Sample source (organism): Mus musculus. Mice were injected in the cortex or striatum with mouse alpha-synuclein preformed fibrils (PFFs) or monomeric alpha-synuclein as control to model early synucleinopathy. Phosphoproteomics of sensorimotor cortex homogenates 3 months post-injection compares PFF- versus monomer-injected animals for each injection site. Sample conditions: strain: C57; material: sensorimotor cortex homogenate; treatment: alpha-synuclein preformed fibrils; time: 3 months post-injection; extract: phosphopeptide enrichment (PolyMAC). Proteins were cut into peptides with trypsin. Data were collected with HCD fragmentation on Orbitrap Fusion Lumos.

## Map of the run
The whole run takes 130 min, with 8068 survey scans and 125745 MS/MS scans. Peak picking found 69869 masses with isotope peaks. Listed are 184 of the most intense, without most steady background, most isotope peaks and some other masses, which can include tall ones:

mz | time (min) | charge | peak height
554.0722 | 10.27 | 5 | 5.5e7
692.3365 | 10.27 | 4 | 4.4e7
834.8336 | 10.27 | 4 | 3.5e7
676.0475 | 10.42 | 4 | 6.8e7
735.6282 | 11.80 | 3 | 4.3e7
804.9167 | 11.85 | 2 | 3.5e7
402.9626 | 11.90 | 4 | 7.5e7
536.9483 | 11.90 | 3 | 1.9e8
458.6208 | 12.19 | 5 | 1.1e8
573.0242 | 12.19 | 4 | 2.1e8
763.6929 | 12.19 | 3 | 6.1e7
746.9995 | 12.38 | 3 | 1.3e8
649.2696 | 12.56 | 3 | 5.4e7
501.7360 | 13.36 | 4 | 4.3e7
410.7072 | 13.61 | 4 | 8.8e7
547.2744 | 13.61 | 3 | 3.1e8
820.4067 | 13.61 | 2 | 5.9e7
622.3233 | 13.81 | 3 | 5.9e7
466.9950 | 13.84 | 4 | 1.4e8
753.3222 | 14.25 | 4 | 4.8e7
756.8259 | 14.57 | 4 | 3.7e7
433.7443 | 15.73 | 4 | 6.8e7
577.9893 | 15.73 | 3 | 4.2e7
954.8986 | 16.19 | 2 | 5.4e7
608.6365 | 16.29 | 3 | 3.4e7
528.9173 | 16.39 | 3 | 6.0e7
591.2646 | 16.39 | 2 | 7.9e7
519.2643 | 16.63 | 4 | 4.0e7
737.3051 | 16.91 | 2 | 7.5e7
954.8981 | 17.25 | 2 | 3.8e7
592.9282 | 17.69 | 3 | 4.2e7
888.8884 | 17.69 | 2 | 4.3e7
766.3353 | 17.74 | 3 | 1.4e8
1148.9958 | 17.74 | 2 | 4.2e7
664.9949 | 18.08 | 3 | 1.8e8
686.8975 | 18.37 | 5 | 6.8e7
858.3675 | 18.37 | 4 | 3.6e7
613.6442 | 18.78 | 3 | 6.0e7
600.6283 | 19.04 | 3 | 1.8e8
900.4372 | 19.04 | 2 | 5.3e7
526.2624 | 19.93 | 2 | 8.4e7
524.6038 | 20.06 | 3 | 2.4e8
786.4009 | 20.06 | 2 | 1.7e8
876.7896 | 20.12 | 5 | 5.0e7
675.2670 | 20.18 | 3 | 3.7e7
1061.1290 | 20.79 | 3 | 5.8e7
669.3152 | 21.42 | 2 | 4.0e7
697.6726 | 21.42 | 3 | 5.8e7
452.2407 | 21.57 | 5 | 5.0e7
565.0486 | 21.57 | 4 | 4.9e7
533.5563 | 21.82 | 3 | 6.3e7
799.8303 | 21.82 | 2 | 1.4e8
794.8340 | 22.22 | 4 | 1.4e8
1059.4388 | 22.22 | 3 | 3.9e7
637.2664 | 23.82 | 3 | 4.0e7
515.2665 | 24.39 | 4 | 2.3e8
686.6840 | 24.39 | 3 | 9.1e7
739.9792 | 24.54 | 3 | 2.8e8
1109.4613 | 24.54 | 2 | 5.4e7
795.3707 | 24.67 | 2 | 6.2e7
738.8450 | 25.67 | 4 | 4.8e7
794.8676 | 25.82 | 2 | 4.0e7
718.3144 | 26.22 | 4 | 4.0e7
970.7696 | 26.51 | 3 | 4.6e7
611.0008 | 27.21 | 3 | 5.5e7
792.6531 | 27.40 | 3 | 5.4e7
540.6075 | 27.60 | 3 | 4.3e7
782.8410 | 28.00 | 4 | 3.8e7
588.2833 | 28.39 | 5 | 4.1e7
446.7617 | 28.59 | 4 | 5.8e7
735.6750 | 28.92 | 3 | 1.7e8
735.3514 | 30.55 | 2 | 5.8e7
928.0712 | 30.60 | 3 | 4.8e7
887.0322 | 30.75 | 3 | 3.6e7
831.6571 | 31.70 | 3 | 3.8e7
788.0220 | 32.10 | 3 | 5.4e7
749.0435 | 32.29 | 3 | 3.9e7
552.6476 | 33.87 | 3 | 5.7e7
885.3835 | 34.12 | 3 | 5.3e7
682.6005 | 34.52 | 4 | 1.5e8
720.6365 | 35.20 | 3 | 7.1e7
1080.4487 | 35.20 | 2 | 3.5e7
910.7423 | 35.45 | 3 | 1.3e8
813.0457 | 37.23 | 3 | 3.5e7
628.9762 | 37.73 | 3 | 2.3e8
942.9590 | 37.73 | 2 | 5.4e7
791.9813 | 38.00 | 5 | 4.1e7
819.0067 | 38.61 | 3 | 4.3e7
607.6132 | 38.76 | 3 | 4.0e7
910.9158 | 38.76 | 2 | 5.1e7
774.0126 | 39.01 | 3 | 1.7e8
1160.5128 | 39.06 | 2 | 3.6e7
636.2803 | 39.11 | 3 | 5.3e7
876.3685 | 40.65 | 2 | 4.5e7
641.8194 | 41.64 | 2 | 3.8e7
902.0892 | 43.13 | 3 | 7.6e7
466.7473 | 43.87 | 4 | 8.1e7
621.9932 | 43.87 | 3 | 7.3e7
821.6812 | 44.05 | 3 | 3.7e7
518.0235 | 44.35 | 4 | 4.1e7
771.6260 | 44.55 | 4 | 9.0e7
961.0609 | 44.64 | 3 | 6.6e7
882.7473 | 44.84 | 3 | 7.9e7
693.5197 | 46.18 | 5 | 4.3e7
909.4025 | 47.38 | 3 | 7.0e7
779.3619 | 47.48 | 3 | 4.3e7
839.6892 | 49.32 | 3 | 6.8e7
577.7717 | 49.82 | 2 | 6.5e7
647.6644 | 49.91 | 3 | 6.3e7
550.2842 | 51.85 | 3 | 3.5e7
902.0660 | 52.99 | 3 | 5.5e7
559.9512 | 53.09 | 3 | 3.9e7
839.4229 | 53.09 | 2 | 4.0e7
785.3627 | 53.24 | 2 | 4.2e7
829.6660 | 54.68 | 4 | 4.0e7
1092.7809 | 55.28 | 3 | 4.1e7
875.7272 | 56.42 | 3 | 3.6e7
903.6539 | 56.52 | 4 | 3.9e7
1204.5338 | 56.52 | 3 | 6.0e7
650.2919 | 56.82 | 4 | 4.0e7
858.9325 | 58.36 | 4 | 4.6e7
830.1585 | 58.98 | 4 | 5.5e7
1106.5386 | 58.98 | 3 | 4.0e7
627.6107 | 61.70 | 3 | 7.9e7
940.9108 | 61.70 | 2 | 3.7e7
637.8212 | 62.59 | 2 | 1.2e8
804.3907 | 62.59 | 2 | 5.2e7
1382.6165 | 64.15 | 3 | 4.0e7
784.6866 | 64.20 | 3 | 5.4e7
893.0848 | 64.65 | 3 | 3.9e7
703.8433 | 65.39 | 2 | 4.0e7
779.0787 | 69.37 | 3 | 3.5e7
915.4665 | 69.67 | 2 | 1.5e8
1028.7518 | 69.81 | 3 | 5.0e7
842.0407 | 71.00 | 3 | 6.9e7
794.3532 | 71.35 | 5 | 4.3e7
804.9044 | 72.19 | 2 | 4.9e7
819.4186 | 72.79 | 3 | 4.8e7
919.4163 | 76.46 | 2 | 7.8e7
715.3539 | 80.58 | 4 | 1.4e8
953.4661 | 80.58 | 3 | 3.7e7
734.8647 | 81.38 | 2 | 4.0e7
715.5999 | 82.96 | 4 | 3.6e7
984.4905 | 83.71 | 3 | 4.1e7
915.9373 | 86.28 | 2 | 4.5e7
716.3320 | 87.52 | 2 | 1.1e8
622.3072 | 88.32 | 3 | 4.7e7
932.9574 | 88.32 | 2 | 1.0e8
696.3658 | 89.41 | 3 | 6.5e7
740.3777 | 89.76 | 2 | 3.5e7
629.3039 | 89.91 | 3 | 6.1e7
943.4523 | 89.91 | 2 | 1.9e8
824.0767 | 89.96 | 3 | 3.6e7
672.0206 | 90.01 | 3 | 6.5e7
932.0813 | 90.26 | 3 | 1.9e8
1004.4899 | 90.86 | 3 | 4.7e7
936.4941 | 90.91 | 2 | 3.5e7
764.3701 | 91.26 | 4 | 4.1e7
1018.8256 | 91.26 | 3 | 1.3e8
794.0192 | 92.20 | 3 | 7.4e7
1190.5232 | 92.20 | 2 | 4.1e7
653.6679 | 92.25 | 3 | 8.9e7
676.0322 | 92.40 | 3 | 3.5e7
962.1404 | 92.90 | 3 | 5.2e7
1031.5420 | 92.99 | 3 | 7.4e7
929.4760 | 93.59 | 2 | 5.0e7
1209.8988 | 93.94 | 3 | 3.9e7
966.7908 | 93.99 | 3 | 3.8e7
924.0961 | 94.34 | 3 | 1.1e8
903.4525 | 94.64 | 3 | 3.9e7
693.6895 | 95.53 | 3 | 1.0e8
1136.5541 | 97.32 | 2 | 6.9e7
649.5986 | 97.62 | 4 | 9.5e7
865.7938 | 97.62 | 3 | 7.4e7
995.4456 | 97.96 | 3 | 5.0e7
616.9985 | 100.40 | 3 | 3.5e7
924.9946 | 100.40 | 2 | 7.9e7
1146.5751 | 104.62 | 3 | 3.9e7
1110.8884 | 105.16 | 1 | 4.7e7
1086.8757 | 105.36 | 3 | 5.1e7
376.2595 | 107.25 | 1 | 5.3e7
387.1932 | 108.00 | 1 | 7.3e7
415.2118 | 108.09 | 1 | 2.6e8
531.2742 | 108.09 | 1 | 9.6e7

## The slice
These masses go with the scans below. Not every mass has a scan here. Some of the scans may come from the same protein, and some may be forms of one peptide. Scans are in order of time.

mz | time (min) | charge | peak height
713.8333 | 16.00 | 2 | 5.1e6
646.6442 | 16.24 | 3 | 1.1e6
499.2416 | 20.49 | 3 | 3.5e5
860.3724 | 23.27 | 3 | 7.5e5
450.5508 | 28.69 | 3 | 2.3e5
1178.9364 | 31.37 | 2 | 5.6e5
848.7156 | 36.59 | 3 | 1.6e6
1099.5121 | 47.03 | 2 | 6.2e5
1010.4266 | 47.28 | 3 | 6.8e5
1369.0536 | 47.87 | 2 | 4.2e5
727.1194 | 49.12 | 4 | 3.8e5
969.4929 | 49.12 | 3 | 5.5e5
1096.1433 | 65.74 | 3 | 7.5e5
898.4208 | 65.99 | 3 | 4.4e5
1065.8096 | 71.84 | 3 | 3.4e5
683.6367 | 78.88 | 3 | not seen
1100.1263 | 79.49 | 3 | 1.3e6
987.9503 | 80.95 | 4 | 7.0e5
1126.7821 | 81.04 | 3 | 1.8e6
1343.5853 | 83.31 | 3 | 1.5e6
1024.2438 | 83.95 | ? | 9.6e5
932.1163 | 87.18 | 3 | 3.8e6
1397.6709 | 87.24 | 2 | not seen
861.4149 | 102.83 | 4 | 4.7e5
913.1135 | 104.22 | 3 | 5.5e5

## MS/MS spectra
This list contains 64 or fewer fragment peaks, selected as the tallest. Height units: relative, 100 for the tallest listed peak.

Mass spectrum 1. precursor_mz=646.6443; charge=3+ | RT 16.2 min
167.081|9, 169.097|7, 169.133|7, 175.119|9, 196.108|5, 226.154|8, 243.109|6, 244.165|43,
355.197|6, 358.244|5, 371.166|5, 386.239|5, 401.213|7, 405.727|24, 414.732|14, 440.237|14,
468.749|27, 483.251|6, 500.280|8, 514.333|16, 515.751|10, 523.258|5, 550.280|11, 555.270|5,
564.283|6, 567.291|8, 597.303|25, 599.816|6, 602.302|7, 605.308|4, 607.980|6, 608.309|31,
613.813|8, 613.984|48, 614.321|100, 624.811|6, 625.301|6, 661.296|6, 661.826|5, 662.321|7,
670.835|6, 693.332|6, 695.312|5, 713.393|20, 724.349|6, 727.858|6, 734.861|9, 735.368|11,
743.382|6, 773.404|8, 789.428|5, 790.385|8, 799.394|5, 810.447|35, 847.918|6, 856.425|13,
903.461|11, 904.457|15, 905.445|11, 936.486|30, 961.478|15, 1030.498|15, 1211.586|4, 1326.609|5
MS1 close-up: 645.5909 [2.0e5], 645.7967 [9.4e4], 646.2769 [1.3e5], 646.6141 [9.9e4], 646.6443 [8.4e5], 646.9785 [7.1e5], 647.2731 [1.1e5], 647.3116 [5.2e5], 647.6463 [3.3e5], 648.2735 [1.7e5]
Fragment matches: 169.10 [b2-NH3], 226.15 [y2-H2O], 243.11 [internal NQ], 244.17 [y2], 355.20 [y3-NH3], 358.24 [a4], 371.17 [internal NQQ], 386.24 [b4], 405.73 [y7 2+], 440.24 [y8-H2O 2+], 468.75 [y9-H2O 2+], 483.25 [y4-NH3], 500.28 [y4], 514.33 [b5], 515.75 [b11-H3PO4 2+], 564.28 [b12-H3PO4 2+], 567.29 [internal PVNQQ], 597.30 [y5-NH3], 613.81 [b13-H3PO4 2+], 613.98 [prec-H3PO4 3+], 614.32 [y5], 670.84 [b14-H3PO4 2+], 713.39 [y6], 727.86 [y14-H3PO4 2+], 734.86 [b15-H3PO4 2+], 735.37 [b15-H3PO4 2+ iso1], 810.45 [y7], 856.43 [y17-H3PO4 2+], 936.49 [y9-H2O], 1030.50 [b11-H3PO4], 1211.59 [y12-H3PO4], 1326.61 [y13-H3PO4]
Sequences that fit:
1) KGSLKN[Deamidated]GS[Phospho]MGSPVNQQPK [90%]

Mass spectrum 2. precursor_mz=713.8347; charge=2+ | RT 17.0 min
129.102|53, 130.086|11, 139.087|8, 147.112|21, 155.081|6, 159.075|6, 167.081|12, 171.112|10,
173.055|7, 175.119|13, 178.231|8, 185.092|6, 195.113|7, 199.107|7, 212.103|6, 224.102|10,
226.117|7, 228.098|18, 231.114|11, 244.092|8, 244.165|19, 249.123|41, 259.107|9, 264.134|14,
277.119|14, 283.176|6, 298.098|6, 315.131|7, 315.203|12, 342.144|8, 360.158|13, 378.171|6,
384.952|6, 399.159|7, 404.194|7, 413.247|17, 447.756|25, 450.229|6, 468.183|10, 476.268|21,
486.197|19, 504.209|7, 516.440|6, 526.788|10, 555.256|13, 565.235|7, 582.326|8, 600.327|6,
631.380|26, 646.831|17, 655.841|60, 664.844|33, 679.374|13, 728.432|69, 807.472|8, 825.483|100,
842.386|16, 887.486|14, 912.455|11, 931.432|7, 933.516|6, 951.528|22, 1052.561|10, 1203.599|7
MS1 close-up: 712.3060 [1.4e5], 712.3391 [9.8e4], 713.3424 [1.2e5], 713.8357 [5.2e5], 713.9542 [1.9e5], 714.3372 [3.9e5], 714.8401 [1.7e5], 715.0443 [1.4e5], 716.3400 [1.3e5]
Fragment matches: 129.10 [y1-H2O], 130.09 [y1-NH3], 147.11 [y1], 159.08 [internal TG], 167.08 [internal PS-H2O], 185.09 [internal PS], 195.11 [internal PP], 249.12 [a2], 259.11 [b2-H2O], 277.12 [b2], 360.16 [b3-H2O], 378.17 [b3], 413.25 [y8 2+], 447.76 [y9-H3PO4 2+], 476.27 [y10-H3PO4 2+], 504.21 [b5-H3PO4], 526.79 [y11-H3PO4 2+], 582.33 [internal PPSATK], 600.33 [y12-H3PO4 2+], 631.38 [y6], 664.84 [prec-H3PO4 2+], 728.43 [y7], 807.47 [y8-H2O], 825.48 [y8], 951.53 [y10-H3PO4]
Sequences that fit:
1) EFTGS[Phospho]PPPSATKK [99%]

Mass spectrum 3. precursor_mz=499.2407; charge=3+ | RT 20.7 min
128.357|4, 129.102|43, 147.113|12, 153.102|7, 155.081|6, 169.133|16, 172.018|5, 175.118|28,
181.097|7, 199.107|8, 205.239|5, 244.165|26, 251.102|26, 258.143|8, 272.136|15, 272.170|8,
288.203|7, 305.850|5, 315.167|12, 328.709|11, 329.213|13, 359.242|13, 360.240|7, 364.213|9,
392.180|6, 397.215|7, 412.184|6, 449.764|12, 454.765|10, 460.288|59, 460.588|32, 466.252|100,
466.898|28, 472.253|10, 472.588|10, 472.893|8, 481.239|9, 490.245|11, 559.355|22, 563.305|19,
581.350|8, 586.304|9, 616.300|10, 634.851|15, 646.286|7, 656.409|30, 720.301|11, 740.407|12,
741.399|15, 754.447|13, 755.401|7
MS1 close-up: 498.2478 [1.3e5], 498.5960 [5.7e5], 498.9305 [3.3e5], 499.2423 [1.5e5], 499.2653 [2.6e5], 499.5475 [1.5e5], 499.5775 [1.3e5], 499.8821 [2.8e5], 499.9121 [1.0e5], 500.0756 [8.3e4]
Fragment matches: nothing assigned
Sequences that fit: no confident match

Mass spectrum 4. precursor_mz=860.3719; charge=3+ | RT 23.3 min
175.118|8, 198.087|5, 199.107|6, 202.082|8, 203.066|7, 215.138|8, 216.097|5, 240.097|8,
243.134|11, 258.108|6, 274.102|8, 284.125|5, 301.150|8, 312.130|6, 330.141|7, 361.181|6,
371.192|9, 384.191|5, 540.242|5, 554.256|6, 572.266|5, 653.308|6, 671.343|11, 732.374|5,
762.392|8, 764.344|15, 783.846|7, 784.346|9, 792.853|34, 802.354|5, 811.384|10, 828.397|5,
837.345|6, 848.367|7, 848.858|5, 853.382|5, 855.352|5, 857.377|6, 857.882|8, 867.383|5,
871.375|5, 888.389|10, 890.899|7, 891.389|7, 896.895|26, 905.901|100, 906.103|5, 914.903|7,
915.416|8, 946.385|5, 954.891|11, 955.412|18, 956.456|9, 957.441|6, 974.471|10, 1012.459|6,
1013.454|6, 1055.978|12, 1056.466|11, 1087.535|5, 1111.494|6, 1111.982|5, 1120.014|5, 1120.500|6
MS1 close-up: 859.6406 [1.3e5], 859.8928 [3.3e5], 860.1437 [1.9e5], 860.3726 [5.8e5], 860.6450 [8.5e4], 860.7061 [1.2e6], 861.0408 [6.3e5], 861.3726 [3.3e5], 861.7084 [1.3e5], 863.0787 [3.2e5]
Fragment matches: 175.12 [y1], 198.09 [internal QS-H2O], 202.08 [internal SN], 215.14 [a2], 216.10 [internal QS], 240.10 [internal EQ-H2O], 243.13 [b2], 258.11 [internal EQ], 274.10 [internal TGD], 284.13 [internal PEG], 301.15 [internal SNV], 312.13 [internal QSN-H2O], 330.14 [internal QSN], 361.18 [y3], 371.19 [b3], 554.26 [b5-H2O], 572.27 [b5], 671.34 [b6], 764.34 [y16-H3PO4 2+], 792.85 [y17-H3PO4 2+], 828.40 [y8-NH3], 857.38 [y18-H3PO4 2+], 857.88 [y18-H3PO4 2+ iso1], 905.90 [y19-H3PO4 2+], 946.39 [y19-NH3 2+], 954.89 [y19 2+], 956.46 [y9-H2O], 957.44 [y9-NH3], 974.47 [y9], 1012.46 [y21-H3PO4 2+], 1055.98 [y22-H3PO4 2+], 1120.01 [y23-H3PO4 2+]
Sequences that fit:
1) LEQSNVPEGPGS[Phospho]GTGDESSGPRGER [50%]
2) LEQSNVPEGPGSGT[Phospho]GDESSGPRGER [30%]
3) another sequence or form [20%]
These differ only in where the modification sits.

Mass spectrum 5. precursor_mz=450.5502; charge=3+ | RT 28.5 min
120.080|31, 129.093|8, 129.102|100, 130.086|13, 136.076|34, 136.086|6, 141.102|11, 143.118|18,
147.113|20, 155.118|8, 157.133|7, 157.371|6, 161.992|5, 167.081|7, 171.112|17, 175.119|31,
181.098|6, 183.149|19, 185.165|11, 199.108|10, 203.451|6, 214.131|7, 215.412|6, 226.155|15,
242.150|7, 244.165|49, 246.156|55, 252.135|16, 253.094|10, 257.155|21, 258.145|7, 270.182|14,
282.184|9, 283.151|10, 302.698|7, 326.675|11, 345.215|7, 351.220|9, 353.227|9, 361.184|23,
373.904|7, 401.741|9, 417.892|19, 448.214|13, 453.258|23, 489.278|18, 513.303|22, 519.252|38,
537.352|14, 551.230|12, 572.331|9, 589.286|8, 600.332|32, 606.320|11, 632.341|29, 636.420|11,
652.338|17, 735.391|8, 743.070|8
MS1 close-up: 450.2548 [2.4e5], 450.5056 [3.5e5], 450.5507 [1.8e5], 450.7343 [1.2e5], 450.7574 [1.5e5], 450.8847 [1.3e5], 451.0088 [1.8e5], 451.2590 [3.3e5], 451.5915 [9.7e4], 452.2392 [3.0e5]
Fragment matches: 120.08 [imm(F)], 136.08 [imm(Y)], 175.12 [y1], 181.10 [y3 2+], 214.13 [b2], 246.16 [y2], 283.15 [b3-H3PO4], 326.68 [y5 2+], 361.18 [y3], 417.89 [prec-H3PO4 3+], 453.26 [b5-H3PO4], 489.28 [y4], 551.23 [b5], 600.33 [b6-H3PO4], 652.34 [y5]
Sequences that fit:
1) RGS[Phospho]LGFYKDAR [99%]

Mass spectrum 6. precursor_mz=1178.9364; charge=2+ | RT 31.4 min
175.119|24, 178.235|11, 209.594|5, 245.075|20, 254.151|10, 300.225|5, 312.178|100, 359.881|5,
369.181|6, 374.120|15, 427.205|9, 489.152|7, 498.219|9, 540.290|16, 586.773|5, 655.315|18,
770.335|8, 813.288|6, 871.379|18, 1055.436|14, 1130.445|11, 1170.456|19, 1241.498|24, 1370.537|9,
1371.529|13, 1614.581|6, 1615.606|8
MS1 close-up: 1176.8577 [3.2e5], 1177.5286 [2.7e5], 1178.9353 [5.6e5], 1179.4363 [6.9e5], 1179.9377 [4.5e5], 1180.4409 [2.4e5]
Fragment matches: 175.12 [y1], 245.08 [internal DE], 254.15 [b3-H2O], 312.18 [y2], 369.18 [b4-H2O], 374.12 [internal DEE], 427.21 [y3], 498.22 [b5-H2O], 540.29 [y4], 655.32 [y5], 1055.44 [y9-H3PO4], 1170.46 [y10-H3PO4], 1241.50 [y11-H3PO4], 1370.54 [y12-H3PO4], 1371.53 [y12-H3PO4 iso1]
Sequences that fit:
1) GTLDEEDEEADS[Phospho]DTDDIDHR [98%]

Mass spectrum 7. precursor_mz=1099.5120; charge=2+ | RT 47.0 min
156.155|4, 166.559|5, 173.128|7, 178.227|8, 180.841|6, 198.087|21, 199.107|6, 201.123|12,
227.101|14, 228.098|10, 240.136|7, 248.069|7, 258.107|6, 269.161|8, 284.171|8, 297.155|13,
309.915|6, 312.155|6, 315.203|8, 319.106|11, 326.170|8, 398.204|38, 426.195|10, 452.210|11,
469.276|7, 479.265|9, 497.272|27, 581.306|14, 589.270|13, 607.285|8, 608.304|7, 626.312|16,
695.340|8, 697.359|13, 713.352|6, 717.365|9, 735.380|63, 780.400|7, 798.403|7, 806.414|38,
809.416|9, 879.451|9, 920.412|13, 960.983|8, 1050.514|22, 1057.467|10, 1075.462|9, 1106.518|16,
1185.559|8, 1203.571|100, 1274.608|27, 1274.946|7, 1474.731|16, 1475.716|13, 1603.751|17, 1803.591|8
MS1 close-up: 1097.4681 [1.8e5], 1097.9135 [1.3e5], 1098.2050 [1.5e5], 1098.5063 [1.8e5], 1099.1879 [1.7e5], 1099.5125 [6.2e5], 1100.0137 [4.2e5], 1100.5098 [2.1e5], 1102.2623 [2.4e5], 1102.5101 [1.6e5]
Fragment matches: 173.13 [a2], 201.12 [b2], 258.11 [internal ADA], 284.17 [y2], 297.16 [b3-H2O], 398.20 [b4-H3PO4], 452.21 [internal PGPAE], 497.27 [b5-H3PO4], 581.31 [y5], 589.27 [internal PGPAEH], 626.31 [b6-H3PO4], 713.35 [b7-H3PO4], 717.37 [y7-H2O], 735.38 [y7], 806.41 [y8], 1050.51 [prec-H3PO4 2+], 1075.46 [b10-NH3], 1106.52 [y12], 1185.56 [y13-H2O], 1203.57 [y13], 1274.61 [y14], 1474.73 [y16], 1603.75 [y17]
Sequences that fit:
1) TVNT[Phospho]VESLAPGGADAPGPAEHK [80%]
2) T[Phospho]VNTVESLAPGGADAPGPAEHK [20%]
These differ only in where the modification sits.

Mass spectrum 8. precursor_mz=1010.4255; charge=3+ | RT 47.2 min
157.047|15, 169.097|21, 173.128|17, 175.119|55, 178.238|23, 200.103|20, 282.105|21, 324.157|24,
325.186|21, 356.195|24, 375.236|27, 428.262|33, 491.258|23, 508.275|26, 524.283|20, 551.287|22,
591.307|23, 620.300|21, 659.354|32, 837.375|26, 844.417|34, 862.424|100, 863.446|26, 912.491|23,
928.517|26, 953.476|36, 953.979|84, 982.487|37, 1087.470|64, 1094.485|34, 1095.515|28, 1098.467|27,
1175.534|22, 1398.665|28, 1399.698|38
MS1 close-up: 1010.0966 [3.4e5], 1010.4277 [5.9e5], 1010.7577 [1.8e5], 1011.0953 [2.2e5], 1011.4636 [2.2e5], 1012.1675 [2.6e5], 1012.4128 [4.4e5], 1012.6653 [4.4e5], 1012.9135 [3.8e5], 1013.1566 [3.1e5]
Fragment matches: 175.12 [y1], 375.24 [y3], 491.26 [b4], 591.31 [y5], 659.35 [b6], 844.42 [y8-H2O], 862.42 [y8], 982.49 [b9]
Sequences that fit:
1) YKAQPAPPELNSESEDY[Phospho]S[Phospho]PSSSETVR as its M+1 isotope [45%]
2) YKAQPAPPELNSES[Phospho]EDYS[Phospho]PSSSETVR as its M+1 isotope [20%]
3) YKAQPAPPELNS[Phospho]ESEDYS[Phospho]PSSSETVR as its M+1 isotope [15%]
4) another sequence or form [20%]
These differ only in where the modification sits.

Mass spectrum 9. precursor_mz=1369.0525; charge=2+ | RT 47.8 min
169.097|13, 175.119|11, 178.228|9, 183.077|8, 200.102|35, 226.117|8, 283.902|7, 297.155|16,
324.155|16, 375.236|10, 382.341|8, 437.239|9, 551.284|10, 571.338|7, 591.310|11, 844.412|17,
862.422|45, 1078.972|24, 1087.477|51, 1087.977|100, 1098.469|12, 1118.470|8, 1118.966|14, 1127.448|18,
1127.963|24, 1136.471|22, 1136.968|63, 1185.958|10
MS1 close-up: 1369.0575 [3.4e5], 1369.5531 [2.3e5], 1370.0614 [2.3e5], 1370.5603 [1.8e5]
Fragment matches: 175.12 [y1], 183.08 [b2-NH3], 200.10 [b2], 297.16 [b3], 324.16 [internal PPE], 375.24 [y3], 437.24 [internal PPEL], 551.28 [internal PPELN], 591.31 [y5], 844.41 [y8-H2O], 862.42 [y8], 1136.47 [y20-H3PO4 2+]
Sequences that fit:
1) AQPAPPELNSES[Phospho]EDYS[Phospho]PSSSETVR [30%]
2) AQPAPPELNS[Phospho]ESEDYS[Phospho]PSSSETVR [25%]
3) AQPAPPELNSESEDY[Phospho]S[Phospho]PSSSETVR [20%]
4) another sequence or form [25%]
These differ only in where the modification sits.

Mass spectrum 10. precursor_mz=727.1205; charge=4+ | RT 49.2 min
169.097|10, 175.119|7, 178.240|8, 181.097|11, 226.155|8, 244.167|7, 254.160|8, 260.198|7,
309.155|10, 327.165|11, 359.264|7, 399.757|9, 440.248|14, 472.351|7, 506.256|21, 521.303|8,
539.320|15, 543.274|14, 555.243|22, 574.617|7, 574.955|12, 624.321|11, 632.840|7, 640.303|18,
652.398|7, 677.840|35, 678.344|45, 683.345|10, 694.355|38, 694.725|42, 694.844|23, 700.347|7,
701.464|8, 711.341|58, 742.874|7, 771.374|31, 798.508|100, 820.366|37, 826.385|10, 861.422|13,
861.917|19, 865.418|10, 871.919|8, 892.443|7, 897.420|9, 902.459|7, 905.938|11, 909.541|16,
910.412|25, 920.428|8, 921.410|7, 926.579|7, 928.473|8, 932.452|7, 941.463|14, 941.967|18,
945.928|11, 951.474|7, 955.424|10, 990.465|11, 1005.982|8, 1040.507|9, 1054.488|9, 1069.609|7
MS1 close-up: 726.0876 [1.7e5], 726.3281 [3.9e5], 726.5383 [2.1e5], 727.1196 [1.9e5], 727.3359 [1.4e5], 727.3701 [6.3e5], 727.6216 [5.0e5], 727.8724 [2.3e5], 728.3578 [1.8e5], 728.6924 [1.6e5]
Fragment matches: 169.10 [internal AP], 254.16 [b2], 260.20 [y2], 309.16 [internal QPT-H2O], 327.17 [internal QPT], 359.26 [y3], 399.76 [y7 2+], 440.25 [internal PTQL], 472.35 [y4], 539.32 [internal PTQLV], 555.24 [internal PEAEGA], 624.32 [b12 2+], 640.30 [b6], 683.35 [a7], 701.46 [y6], 711.34 [b7], 742.87 [b15-H3PO4 2+], 771.37 [b16-H3PO4 2+], 798.51 [y7], 820.37 [b16 2+], 865.42 [b9], 905.94 [b19-H3PO4 2+], 909.54 [y8-NH3], 910.41 [b18-H2O 2+], 926.58 [y8], 941.46 [b20-H3PO4 2+], 941.97 [b20-H3PO4 2+ iso1], 945.93 [b19-H2O 2+], 990.47 [b20 2+], 1054.49 [b21 2+]
Sequences that fit:
1) RPEAEGAPGPERAS[Phospho]PGPTAAQPTQLVLK [99%]

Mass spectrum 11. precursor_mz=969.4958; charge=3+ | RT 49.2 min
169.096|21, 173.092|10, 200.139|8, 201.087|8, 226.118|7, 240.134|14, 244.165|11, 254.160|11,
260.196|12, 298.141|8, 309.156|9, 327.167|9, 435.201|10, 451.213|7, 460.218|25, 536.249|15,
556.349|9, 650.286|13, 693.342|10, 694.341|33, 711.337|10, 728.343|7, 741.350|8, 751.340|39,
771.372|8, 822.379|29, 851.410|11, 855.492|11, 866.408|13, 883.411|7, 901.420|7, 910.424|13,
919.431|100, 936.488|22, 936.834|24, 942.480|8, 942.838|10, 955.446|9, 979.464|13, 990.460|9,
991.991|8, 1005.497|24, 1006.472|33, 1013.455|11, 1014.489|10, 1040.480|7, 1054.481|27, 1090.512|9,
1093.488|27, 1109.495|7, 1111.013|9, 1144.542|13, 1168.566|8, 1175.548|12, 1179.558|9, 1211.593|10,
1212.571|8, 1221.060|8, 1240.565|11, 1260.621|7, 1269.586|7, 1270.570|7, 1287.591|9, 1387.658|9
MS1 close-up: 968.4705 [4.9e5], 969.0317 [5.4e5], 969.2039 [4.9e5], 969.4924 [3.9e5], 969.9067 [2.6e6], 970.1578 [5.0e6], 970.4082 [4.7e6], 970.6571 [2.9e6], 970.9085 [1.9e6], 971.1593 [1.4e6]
Fragment matches: 226.12 [internal GAP], 254.16 [b2], 260.20 [y2], 298.14 [internal PEA], 309.16 [internal QPT-H2O], 327.17 [internal QPT], 693.34 [b7-H2O], 694.34 [b14-H3PO4 2+], 711.34 [b7], 771.37 [b16-H3PO4 2+], 910.42 [b18-H2O 2+], 919.43 [b18 2+], 936.49 [prec-H3PO4 3+], 990.46 [b20 2+], 1005.50 [b21-H3PO4 2+], 1054.48 [b21 2+], 1144.54 [b23-H2O 2+], 1168.57 [b24-H3PO4 2+], 1387.66 [b14-H3PO4]
Sequences that fit:
1) RPEAEGAPGPERAS[Phospho]PGPTAAQPTQLVLK as its M+1 isotope [60%]
2) another sequence or form [40%]

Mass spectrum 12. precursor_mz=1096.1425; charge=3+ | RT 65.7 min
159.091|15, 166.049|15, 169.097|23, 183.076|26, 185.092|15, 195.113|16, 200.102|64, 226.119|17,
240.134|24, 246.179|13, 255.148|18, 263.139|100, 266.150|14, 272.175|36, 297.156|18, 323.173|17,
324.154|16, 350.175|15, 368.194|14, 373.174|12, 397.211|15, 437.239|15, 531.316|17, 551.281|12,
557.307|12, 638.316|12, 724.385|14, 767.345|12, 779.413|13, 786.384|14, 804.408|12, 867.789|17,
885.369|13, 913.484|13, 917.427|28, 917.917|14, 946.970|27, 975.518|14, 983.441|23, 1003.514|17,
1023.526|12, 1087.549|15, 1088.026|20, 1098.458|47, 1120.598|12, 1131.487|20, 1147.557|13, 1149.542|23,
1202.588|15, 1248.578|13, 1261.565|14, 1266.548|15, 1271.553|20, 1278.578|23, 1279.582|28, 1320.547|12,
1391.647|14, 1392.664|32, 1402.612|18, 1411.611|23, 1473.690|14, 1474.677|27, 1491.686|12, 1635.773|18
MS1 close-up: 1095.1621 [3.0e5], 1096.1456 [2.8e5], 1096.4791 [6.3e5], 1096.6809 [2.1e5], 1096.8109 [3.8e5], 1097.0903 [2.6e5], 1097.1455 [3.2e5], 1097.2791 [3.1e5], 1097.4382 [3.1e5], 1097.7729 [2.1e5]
Fragment matches: 183.08 [b2-NH3], 200.10 [b2], 263.14 [y2], 266.15 [internal PAP], 297.16 [b3], 324.15 [internal PPE], 350.18 [y3], 368.19 [b4], 437.24 [internal PPEL], 551.28 [internal PPELN], 638.32 [internal PPELNS], 786.38 [y7-H3PO4], 983.44 [y8], 1202.59 [y11-H3PO4], 1271.55 [b24-NH3 2+], 1411.61 [y25 2+], 1473.69 [y14-H3PO4]
Sequences that fit:
1) AQPAPPELNSESEDYSPSSSETVRS[Phospho]PNSPF [65%]
2) AQPAPPELNSESEDYSPSSSETVRSPNS[Phospho]PF [5%]
3) AQPAPPELNSESEDYSPSSS[Phospho]ETVRSPNSPF [5%]
4) another sequence or form [25%]
These differ only in where the modification sits.

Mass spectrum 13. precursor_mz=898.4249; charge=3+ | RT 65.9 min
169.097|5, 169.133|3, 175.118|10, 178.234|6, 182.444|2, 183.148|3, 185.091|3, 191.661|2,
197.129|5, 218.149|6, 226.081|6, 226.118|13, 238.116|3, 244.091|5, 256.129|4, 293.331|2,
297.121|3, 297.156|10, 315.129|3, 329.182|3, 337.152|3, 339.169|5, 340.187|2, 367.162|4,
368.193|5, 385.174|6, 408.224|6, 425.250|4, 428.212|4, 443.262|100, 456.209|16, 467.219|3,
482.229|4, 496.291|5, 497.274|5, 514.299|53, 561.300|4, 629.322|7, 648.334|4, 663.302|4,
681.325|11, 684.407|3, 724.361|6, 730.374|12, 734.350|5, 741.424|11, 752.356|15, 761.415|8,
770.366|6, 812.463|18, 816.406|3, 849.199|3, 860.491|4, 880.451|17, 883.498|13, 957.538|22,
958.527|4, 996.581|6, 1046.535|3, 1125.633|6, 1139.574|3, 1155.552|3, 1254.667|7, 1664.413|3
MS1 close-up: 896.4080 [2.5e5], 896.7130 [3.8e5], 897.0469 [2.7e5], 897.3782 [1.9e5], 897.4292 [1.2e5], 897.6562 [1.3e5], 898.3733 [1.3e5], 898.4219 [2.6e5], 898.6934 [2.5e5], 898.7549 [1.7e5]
Fragment matches: 175.12 [y1], 244.09 [b3-H3PO4], 315.13 [b4-H3PO4], 340.19 [internal PIE], 496.29 [y4-H2O], 497.27 [y4-NH3], 514.30 [y4], 684.41 [y6], 741.42 [y7], 812.46 [y8], 883.50 [y9], 996.58 [y10], 1125.63 [y11], 1254.67 [y12]
Sequences that fit:
1) S[Phospho]SSASSQEEKSHLEELAAGGIPIER as its M+1 isotope [30%]
2) SSSASSQEEKS[Phospho]HLEELAAGGIPIER as its M+1 isotope [20%]
3) SSS[Phospho]ASSQEEKSHLEELAAGGIPIER as its M+1 isotope [10%]
4) SSSAS[Phospho]SQEEKSHLEELAAGGIPIER as its M+1 isotope [10%]
5) another sequence or form [30%]
These differ only in where the modification sits.

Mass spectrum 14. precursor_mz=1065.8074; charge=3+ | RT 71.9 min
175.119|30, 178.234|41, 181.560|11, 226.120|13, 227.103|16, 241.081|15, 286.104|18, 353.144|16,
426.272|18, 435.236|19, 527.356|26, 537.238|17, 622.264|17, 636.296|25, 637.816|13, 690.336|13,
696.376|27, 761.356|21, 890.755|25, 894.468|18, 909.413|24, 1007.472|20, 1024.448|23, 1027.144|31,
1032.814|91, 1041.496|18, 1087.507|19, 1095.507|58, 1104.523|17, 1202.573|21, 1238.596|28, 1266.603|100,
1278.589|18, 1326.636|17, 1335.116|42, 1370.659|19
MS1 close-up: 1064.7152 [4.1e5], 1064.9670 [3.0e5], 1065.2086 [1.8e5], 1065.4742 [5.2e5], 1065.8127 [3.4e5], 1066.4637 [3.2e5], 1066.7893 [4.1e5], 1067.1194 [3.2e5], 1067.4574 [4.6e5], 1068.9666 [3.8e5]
Fragment matches: 175.12 [y1], 227.10 [internal PE], 286.10 [b3-H3PO4], 622.26 [b7-H3PO4], 636.30 [y5], 909.41 [y16-H2O 2+], 1024.45 [y8], 1032.81 [prec-H3PO4 3+], 1095.51 [y19 2+], 1202.57 [y21 2+], 1266.60 [y23 2+], 1326.64 [y24-NH3 2+], 1335.12 [y24 2+], 1370.66 [y25 2+]
Sequences that fit:
1) SS[Phospho]EAAHGATLPTRGPELSAQEQMEGMLC[Carbamidomethyl]R as its M+1 isotope [50%]
2) S[Phospho]SEAAHGATLPTRGPELSAQEQMEGMLC[Carbamidomethyl]R as its M+1 isotope [40%]
These differ only in where the modification sits.

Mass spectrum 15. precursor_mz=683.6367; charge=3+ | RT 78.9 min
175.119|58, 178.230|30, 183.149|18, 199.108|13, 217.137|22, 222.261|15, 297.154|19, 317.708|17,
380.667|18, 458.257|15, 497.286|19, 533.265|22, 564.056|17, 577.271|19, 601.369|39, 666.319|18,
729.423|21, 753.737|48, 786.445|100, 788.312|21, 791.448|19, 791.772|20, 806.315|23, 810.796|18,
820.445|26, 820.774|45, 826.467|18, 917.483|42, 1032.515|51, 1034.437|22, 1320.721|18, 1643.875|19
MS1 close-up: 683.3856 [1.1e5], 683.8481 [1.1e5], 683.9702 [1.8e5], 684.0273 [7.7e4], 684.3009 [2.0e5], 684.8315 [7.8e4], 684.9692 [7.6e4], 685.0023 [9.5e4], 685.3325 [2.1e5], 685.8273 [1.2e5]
Fragment matches: 175.12 [y1], 577.27 [b5], 601.37 [y5], 729.42 [y6], 786.45 [y7], 806.32 [b7-H3PO4], 917.48 [y8], 1032.52 [y9], 1034.44 [b9-H3PO4]
Sequences that fit:
1) ADRFSS[Phospho]C[Carbamidomethyl]IDMGQELLAR [90%]
2) ADRFS[Phospho]SC[Carbamidomethyl]IDMGQELLAR [5%]
These differ only in where the modification sits.

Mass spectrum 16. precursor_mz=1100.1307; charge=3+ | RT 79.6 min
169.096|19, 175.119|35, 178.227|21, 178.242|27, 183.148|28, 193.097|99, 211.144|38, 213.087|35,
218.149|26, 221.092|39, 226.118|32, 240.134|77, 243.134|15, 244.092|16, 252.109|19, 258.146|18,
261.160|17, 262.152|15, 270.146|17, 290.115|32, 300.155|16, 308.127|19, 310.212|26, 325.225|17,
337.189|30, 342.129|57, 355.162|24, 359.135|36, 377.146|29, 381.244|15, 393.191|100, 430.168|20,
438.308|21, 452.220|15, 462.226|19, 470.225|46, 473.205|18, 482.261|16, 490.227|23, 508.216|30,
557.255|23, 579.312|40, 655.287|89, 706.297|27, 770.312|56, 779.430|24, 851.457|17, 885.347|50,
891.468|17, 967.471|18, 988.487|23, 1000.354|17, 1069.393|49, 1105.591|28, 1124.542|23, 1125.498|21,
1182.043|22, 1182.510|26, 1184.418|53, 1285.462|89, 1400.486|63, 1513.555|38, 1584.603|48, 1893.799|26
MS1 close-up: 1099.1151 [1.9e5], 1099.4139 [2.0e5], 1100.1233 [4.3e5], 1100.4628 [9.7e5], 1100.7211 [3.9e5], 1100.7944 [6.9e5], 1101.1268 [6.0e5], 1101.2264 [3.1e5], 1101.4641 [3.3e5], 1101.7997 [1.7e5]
Fragment matches: 175.12 [y1], 183.15 [internal PL-CO], 193.10 [a2], 211.14 [internal PL], 213.09 [internal PD], 221.09 [b2], 240.13 [internal EK-H2O], 244.09 [internal DQ], 258.15 [internal EK], 262.15 [y2], 290.12 [b3-H2O], 300.16 [internal ALD], 308.13 [b3], 310.21 [internal PLV], 342.13 [internal PDE], 377.15 [b4-H2O], 393.19 [y3], 438.31 [internal KPLV], 470.23 [internal PDEK], 490.23 [b5-H2O], 508.22 [y4], 655.29 [y5], 770.31 [y6], 885.35 [y7], 1000.35 [y8], 1069.39 [y9-H3PO4], 1182.04 [y21-H3PO4 2+], 1184.42 [y10-H3PO4], 1285.46 [y11-H3PO4], 1400.49 [y12-H3PO4], 1513.56 [y13-H3PO4], 1584.60 [y14-H3PO4], 1893.80 [y17-H3PO4]
Sequences that fit:
1) GYSSLDQSPDEKPLVALDTDS[Phospho]DDDFDMSR [99%]

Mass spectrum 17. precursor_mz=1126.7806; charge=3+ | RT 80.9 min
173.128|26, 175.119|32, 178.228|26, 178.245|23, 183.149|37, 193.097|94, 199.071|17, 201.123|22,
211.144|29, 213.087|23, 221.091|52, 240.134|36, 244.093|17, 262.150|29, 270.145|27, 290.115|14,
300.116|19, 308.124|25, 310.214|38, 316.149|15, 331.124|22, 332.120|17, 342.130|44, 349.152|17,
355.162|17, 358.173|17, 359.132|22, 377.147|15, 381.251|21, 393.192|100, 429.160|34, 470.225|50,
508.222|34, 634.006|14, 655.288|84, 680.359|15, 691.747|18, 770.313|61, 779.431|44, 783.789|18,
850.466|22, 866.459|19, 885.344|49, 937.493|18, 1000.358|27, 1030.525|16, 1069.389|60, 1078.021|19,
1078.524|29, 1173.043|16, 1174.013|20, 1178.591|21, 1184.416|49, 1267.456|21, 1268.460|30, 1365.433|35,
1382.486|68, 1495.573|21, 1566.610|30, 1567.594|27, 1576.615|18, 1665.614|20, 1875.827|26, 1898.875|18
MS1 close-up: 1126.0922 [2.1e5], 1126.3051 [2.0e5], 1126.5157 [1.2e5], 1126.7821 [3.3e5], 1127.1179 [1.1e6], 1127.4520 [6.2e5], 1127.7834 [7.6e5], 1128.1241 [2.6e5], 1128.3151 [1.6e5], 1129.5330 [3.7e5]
Against scan 16, the neutral mass is about 79.95 Da heavier. The peaks in common include scan 16's y1, y2, y3, y4, y5, y6, y7 and y8.
Fragment matches: 173.13 [internal SL-CO], 175.12 [y1], 183.15 [internal PL-CO], 193.10 [a2], 201.12 [internal SL], 211.14 [internal PL], 213.09 [internal PD], 221.09 [b2], 244.09 [internal DQ], 262.15 [y2], 290.12 [b3-H2O], 308.12 [b3], 310.21 [internal PLV], 316.15 [internal SLD], 331.12 [internal DQS], 342.13 [internal PDE], 377.15 [b4-H2O], 381.25 [internal PLVA], 393.19 [y3], 429.16 [internal SPDE], 470.23 [internal PDEK], 508.22 [y4], 655.29 [y5], 680.36 [internal PDEKPL], 770.31 [y6], 885.34 [y7], 1000.36 [y8], 1069.39 [y9-H3PO4], 1184.42 [y10-H3PO4], 1365.43 [y11-H3PO4], 1898.88 [b18-NH3]
Sequences that fit:
1) GYSSLDQSPDEKPLVALDT[Phospho]DS[Phospho]DDDFDMSR [55%]
2) GYSSLDQS[Phospho]PDEKPLVALDTDS[Phospho]DDDFDMSR [30%]
3) another sequence or form [15%]
These differ only in where the modification sits.

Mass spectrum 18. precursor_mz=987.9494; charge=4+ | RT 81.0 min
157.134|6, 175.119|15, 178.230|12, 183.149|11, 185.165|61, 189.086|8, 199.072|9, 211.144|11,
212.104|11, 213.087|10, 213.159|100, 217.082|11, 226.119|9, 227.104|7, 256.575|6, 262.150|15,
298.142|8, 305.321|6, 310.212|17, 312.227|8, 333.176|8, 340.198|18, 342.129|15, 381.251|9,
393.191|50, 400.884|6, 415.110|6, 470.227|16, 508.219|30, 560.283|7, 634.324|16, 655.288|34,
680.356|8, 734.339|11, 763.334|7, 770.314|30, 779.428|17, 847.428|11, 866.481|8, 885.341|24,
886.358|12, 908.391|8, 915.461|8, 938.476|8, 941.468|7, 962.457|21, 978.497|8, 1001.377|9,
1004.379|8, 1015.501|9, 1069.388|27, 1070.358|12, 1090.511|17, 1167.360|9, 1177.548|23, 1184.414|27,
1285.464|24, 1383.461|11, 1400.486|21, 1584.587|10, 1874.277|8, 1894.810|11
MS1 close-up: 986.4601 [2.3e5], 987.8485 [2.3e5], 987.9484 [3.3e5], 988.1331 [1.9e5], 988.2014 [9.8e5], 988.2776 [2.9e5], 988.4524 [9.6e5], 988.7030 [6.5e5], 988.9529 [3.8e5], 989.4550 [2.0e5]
Compared with scan 16, the neutral mass is about 650.40 Da heavier. The peaks in common include that scan's y1, y2, y3, y4, y5, y6 and y7.
Fragment matches: 175.12 [y1], 183.15 [internal PL-CO], 185.17 [a2], 189.09 [internal DT-CO], 199.07 [internal DT-H2O], 211.14 [internal PL], 212.10 [internal PN], 213.09 [internal PD], 213.16 [b2], 217.08 [internal DT], 262.15 [y2], 310.21 [internal PLV], 312.23 [b3], 340.20 [internal PNK], 342.13 [internal PDE], 381.25 [internal PLVA], 393.19 [y3], 470.23 [internal PDEK], 508.22 [y4], 560.28 [internal PNKGY], 655.29 [y5], 770.31 [y6], 885.34 [y7], 1069.39 [y9-H3PO4], 1167.36 [y9], 1184.41 [y10-H3PO4], 1285.46 [y11-H3PO4], 1400.49 [y12-H3PO4]
Sequences that fit:
1) LVVPNKGYSSLDQSPDEKPLVALDTDS[Phospho]DDDFDMSR [90%]

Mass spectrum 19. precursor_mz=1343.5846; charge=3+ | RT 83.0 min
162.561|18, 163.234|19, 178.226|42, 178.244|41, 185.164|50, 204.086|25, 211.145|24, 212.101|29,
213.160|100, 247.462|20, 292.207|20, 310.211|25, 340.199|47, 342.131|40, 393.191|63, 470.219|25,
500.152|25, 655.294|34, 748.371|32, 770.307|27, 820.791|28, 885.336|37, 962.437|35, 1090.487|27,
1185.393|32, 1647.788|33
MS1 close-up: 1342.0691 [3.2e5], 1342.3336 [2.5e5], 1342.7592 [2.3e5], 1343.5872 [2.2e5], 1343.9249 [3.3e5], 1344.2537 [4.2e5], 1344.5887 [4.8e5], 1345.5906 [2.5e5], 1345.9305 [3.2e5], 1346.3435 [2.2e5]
Fragment matches: 185.16 [a2], 213.16 [b2], 310.21 [internal PLV], 340.20 [internal PNK], 342.13 [internal PDE], 393.19 [y3], 655.29 [y5], 770.31 [y6], 885.34 [y7], 1647.79 [b15-H2O]
Sequences that fit:
1) LVVPNKGYSSLDQS[Phospho]PDEKPLVALDTDS[Phospho]DDDFDMSR [10%]
2) LVVPNKGYSSLDQS[Phospho]PDEKPLVALDT[Phospho]DSDDDFDMSR [10%]
3) LVVPNKGYSSLDQSPDEKPLVALDT[Phospho]DS[Phospho]DDDFDMSR [5%]
4) LVVPNKGYS[Phospho]SLDQSPDEKPLVALDTDS[Phospho]DDDFDMSR [5%]
5) another sequence or form [70%]
These differ only in where the modification sits.

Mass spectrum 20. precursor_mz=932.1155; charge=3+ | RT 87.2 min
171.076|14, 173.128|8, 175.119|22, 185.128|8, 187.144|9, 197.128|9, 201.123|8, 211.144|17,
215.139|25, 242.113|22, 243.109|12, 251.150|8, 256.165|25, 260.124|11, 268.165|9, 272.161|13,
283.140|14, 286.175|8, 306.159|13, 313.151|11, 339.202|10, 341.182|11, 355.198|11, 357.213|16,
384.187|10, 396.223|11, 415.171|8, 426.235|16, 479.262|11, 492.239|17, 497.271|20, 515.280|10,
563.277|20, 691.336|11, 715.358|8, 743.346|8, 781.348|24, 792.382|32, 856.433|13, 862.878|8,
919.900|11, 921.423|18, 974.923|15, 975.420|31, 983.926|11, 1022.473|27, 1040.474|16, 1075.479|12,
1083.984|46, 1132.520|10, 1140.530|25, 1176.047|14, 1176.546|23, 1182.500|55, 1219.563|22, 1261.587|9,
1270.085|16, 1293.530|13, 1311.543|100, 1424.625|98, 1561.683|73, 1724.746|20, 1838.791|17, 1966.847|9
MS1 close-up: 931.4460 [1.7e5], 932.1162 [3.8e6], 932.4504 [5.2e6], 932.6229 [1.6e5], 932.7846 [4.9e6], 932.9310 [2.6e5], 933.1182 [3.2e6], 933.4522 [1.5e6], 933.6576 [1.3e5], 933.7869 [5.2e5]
Fragment matches: 173.13 [internal LS-CO], 175.12 [y1], 185.13 [internal AL], 187.14 [internal LT-CO], 197.13 [internal LT-H2O], 201.12 [internal LS], 215.14 [internal LT], 242.11 [internal TSA-H2O], 243.11 [internal QN], 251.15 [internal HL], 256.17 [b3], 260.12 [internal TSA], 268.17 [internal ALT-H2O], 272.16 [internal SAL], 286.18 [internal ALT], 306.16 [y2], 339.20 [b4-H2O], 357.21 [b4], 415.17 [internal NYH], 426.24 [b5-H2O], 492.24 [y3], 497.27 [b6-H2O], 515.28 [b6], 563.28 [y4], 691.34 [y5], 781.35 [y12 2+], 792.38 [y6], 862.88 [y13 2+], 919.90 [y14 2+], 921.42 [y7], 974.92 [y15-H2O 2+], 975.42 [y15-NH3 2+], 983.93 [y15 2+], 1022.47 [y8], 1040.47 [y16 2+], 1075.48 [y17-NH3 2+], 1083.98 [y17 2+], 1140.53 [y18 2+], 1176.05 [y19 2+], 1176.55 [y19 2+ iso1], 1182.50 [y9], 1219.56 [y20 2+], 1270.09 [y21 2+], 1293.53 [y10-H2O], 1311.54 [y10], 1424.63 [y11], 1561.68 [y12], 1724.75 [y13], 1838.79 [y14], 1966.85 [y15]
Sequences that fit:
1) AALTSALSIQNYHLEC[Carbamidomethyl]TETQAWMR [99%]

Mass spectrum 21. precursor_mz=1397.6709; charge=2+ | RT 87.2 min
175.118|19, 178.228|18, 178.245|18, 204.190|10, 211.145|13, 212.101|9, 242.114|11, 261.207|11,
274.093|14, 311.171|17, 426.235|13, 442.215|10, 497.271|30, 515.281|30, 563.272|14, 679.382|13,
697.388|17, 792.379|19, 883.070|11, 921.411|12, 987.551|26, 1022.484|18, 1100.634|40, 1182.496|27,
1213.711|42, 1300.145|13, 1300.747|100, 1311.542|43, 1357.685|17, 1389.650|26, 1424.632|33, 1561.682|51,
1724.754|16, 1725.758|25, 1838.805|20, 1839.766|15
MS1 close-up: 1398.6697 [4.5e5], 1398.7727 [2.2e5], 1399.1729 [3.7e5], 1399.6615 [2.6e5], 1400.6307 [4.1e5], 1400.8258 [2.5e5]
The same neutral mass as scan 20, at another charge and at about the same time. The peaks in common include scan 20's y7, y8, y9, y10, y11, y12, y13 and y14.
Fragment matches: 175.12 [y1], 426.24 [b5-H2O], 497.27 [b6-H2O], 515.28 [b6], 563.27 [y4], 697.39 [b8-H2O], 792.38 [y6], 921.41 [y7], 1022.48 [y8], 1182.50 [y9], 1311.54 [y10], 1424.63 [y11], 1561.68 [y12], 1724.75 [y13], 1725.76 [y13 iso1], 1838.81 [y14]
Sequences that fit:
1) AALTSALSIQNYHLEC[Carbamidomethyl]TETQAWMR [99%]

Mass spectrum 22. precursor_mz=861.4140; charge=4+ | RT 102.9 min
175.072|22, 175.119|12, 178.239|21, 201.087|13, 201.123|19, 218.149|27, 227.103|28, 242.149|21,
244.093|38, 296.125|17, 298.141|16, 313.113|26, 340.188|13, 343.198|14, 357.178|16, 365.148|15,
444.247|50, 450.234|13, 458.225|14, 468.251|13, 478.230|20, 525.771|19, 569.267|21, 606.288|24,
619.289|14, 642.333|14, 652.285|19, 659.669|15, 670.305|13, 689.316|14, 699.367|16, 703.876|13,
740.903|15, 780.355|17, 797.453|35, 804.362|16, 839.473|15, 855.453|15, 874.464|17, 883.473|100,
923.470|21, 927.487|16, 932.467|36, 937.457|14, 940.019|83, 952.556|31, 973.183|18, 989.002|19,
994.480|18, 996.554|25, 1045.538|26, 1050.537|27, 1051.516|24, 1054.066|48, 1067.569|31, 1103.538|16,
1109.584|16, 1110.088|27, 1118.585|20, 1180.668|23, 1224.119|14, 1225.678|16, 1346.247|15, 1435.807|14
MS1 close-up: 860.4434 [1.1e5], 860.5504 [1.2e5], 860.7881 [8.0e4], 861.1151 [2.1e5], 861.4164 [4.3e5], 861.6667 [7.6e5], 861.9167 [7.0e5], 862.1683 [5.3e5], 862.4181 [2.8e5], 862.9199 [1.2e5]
Fragment matches: 175.07 [b2], 201.09 [internal EA], 201.12 [y2-NH3], 218.15 [y2], 227.10 [internal PE], 242.15 [internal LQ], 244.09 [b3-H2O], 298.14 [internal PEA], 340.19 [internal PEL], 343.20 [internal LQT], 357.18 [internal LQD], 444.25 [y4], 458.23 [internal TLQD], 525.77 [y9 2+], 659.67 [y18 3+], 670.31 [b7-H3PO4], 703.88 [y12 2+], 740.90 [y14-H3PO4 2+], 797.45 [y15-H3PO4 2+], 839.47 [y8-H3PO4], 883.47 [y17-H3PO4 2+], 923.47 [y17-H2O 2+], 932.47 [y17 2+], 937.46 [y8], 940.02 [y18-H3PO4 2+], 952.56 [y9-H3PO4], 973.18 [y26 3+], 989.00 [y18 2+], 996.55 [y19-H3PO4 2+], 1045.54 [y19 2+], 1050.54 [y9], 1054.07 [y20-H3PO4 2+], 1067.57 [y10-H3PO4], 1180.67 [y11-H3PO4]
Sequences that fit:
1) SSSS[Phospho]PELQTLQDILGDLGDKIDIGRLS[Phospho]PEAK [45%]
2) SSS[Phospho]SPELQTLQDILGDLGDKIDIGRLS[Phospho]PEAK [30%]
3) SSSSPELQT[Phospho]LQDILGDLGDKIDIGRLS[Phospho]PEAK [10%]
These differ only in where the modification sits.

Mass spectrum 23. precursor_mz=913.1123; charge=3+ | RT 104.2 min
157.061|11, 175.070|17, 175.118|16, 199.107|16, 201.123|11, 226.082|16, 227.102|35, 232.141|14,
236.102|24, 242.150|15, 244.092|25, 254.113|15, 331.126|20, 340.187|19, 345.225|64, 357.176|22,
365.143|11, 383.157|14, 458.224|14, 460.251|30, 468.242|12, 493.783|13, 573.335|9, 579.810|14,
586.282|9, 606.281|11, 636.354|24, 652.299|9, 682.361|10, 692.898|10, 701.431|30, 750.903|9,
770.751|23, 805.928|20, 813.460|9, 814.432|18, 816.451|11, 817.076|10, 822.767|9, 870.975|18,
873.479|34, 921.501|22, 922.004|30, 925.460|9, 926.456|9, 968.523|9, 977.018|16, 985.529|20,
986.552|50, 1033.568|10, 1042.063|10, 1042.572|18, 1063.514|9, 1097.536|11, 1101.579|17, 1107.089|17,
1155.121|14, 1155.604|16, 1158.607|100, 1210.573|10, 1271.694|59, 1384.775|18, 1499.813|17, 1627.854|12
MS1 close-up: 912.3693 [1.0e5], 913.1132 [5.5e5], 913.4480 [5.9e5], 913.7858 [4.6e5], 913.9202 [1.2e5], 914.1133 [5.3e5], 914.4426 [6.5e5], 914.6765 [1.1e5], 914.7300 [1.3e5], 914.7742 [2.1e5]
Fragment matches: 157.06 [b2-H2O], 175.07 [b2], 175.12 [y1], 199.11 [internal PE-CO], 227.10 [internal PE], 232.14 [y2], 242.15 [internal LQ], 244.09 [b3-H2O], 331.13 [b4-H3PO4], 340.19 [internal PEL], 345.23 [y3], 357.18 [internal LQD], 458.22 [internal TLQD], 460.25 [y4], 468.24 [internal PELQ], 493.78 [y9 2+], 573.34 [y5], 579.81 [y11 2+], 636.35 [y12 2+], 692.90 [y13 2+], 701.43 [y6], 805.93 [y15-NH3 2+], 814.43 [y15 2+], 816.45 [y7], 870.98 [y16 2+], 873.48 [y8], 921.50 [y17 2+], 922.00 [y17 2+ iso1], 977.02 [y18-NH3 2+], 985.53 [y18 2+], 986.55 [y9], 1033.57 [y19-NH3 2+], 1042.06 [y19 2+], 1042.57 [y19 2+ iso1], 1101.58 [y10], 1155.12 [y21 2+], 1158.61 [y11], 1271.69 [y12], 1384.78 [y13], 1499.81 [y14], 1627.85 [y15]
Sequences that fit:
1) SSSS[Phospho]PELQTLQDILGDLGDKIDIGR [60%]
2) SSS[Phospho]SPELQTLQDILGDLGDKIDIGR [25%]
3) SS[Phospho]SSPELQTLQDILGDLGDKIDIGR [10%]
These differ only in where the modification sits.

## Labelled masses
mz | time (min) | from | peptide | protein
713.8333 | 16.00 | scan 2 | EFTGS[Phospho]PPPSATKK | Tbc1d5
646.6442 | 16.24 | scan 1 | KGSLKN[Deamidated]GS[Phospho]MGSPVNQQPK | Fam219a
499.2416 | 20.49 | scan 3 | not assigned | -
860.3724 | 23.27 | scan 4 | LEQSNVPEGPGS[Phospho]GTGDESSGPRGER (uncertain) | Sptbn2, if the peptide is right
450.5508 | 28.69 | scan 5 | RGS[Phospho]LGFYKDAR | Sptbn2
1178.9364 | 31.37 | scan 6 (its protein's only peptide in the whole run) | GTLDEEDEEADS[Phospho]DTDDIDHR | Gpn1 (rests on one peptide)
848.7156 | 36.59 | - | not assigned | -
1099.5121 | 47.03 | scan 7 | TVNT[Phospho]VESLAPGGADAPGPAEHK (site uncertain) | Otud7a
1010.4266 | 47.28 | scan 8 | YKAQPAPPELNSESEDY[Phospho]S[Phospho]PSSSETVR as its M+1 isotope (only a guess) | Dclk1, if the peptide is right
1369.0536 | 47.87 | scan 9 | AQPAPPELNSES[Phospho]EDYS[Phospho]PSSSETVR (only a guess) | Dclk1, if the peptide is right
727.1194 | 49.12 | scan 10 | RPEAEGAPGPERAS[Phospho]PGPTAAQPTQLVLK | Otud7a
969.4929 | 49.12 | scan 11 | RPEAEGAPGPERAS[Phospho]PGPTAAQPTQLVLK as its M+1 isotope (uncertain) | Otud7a, if the peptide is right
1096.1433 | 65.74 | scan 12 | AQPAPPELNSESEDYSPSSSETVRS[Phospho]PNSPF (uncertain) | Dclk1, if the peptide is right
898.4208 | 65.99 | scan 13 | S[Phospho]SSASSQEEKSHLEELAAGGIPIER as its M+1 isotope (only a guess) | Tsc2, if the peptide is right
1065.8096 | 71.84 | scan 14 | SS[Phospho]EAAHGATLPTRGPELSAQEQMEGMLC[Carbamidomethyl]R as its M+1 isotope (site uncertain) | Sptbn2
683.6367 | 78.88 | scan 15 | ADRFSS[Phospho]C[Carbamidomethyl]IDMGQELLAR (site uncertain) | Sptbn2
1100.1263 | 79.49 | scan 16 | GYSSLDQSPDEKPLVALDTDS[Phospho]DDDFDMSR | Fam219a
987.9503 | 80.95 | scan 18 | LVVPNKGYSSLDQSPDEKPLVALDTDS[Phospho]DDDFDMSR | Fam219a
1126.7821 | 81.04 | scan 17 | GYSSLDQSPDEKPLVALDT[Phospho]DS[Phospho]DDDFDMSR (site uncertain) | Fam219a
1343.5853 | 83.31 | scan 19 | LVVPNKGYSSLDQS[Phospho]PDEKPLVALDTDS[Phospho]DDDFDMSR (only a guess) | Fam219a, if the peptide is right
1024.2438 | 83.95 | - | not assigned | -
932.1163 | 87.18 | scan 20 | AALTSALSIQNYHLEC[Carbamidomethyl]TETQAWMR | Sptbn2
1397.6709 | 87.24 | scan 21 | AALTSALSIQNYHLEC[Carbamidomethyl]TETQAWMR | Sptbn2
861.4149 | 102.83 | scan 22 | SSSS[Phospho]PELQTLQDILGDLGDKIDIGRLS[Phospho]PEAK (site uncertain) | Tsc2
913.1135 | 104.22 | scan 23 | SSSS[Phospho]PELQTLQDILGDLGDKIDIGR (site uncertain) | Tsc2

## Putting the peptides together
- Scans 1, 16, 17 and 18: 3 peptides of Protein FAM219A (Fam219a, Q9D772). These scans cover residues 34-51 and 61-95 of its 157 residues. Scan 19 may belong here too.
- Scans 5, 14, 15, 20 and 21: 4 peptides of Spectrin beta chain (Sptbn2, Q68FG2). These scans cover residues 952-975, 1960-1976, 2199-2227 and 2252-2262 of its 2388 residues. Scan 4 may belong here too.
- Scans 7 and 10: 2 peptides of OTU domain-containing protein 7A (Otud7a, Q8R554). These scans cover residues 698-725 and 826-847 of its 926 residues. Scan 11 may belong here too.
- Scans 22 and 23: 2 peptides of Tuberin (Tsc2, Q61037). These scans cover residues 1386-1416 of its 1814 residues. Scan 13 may belong here too.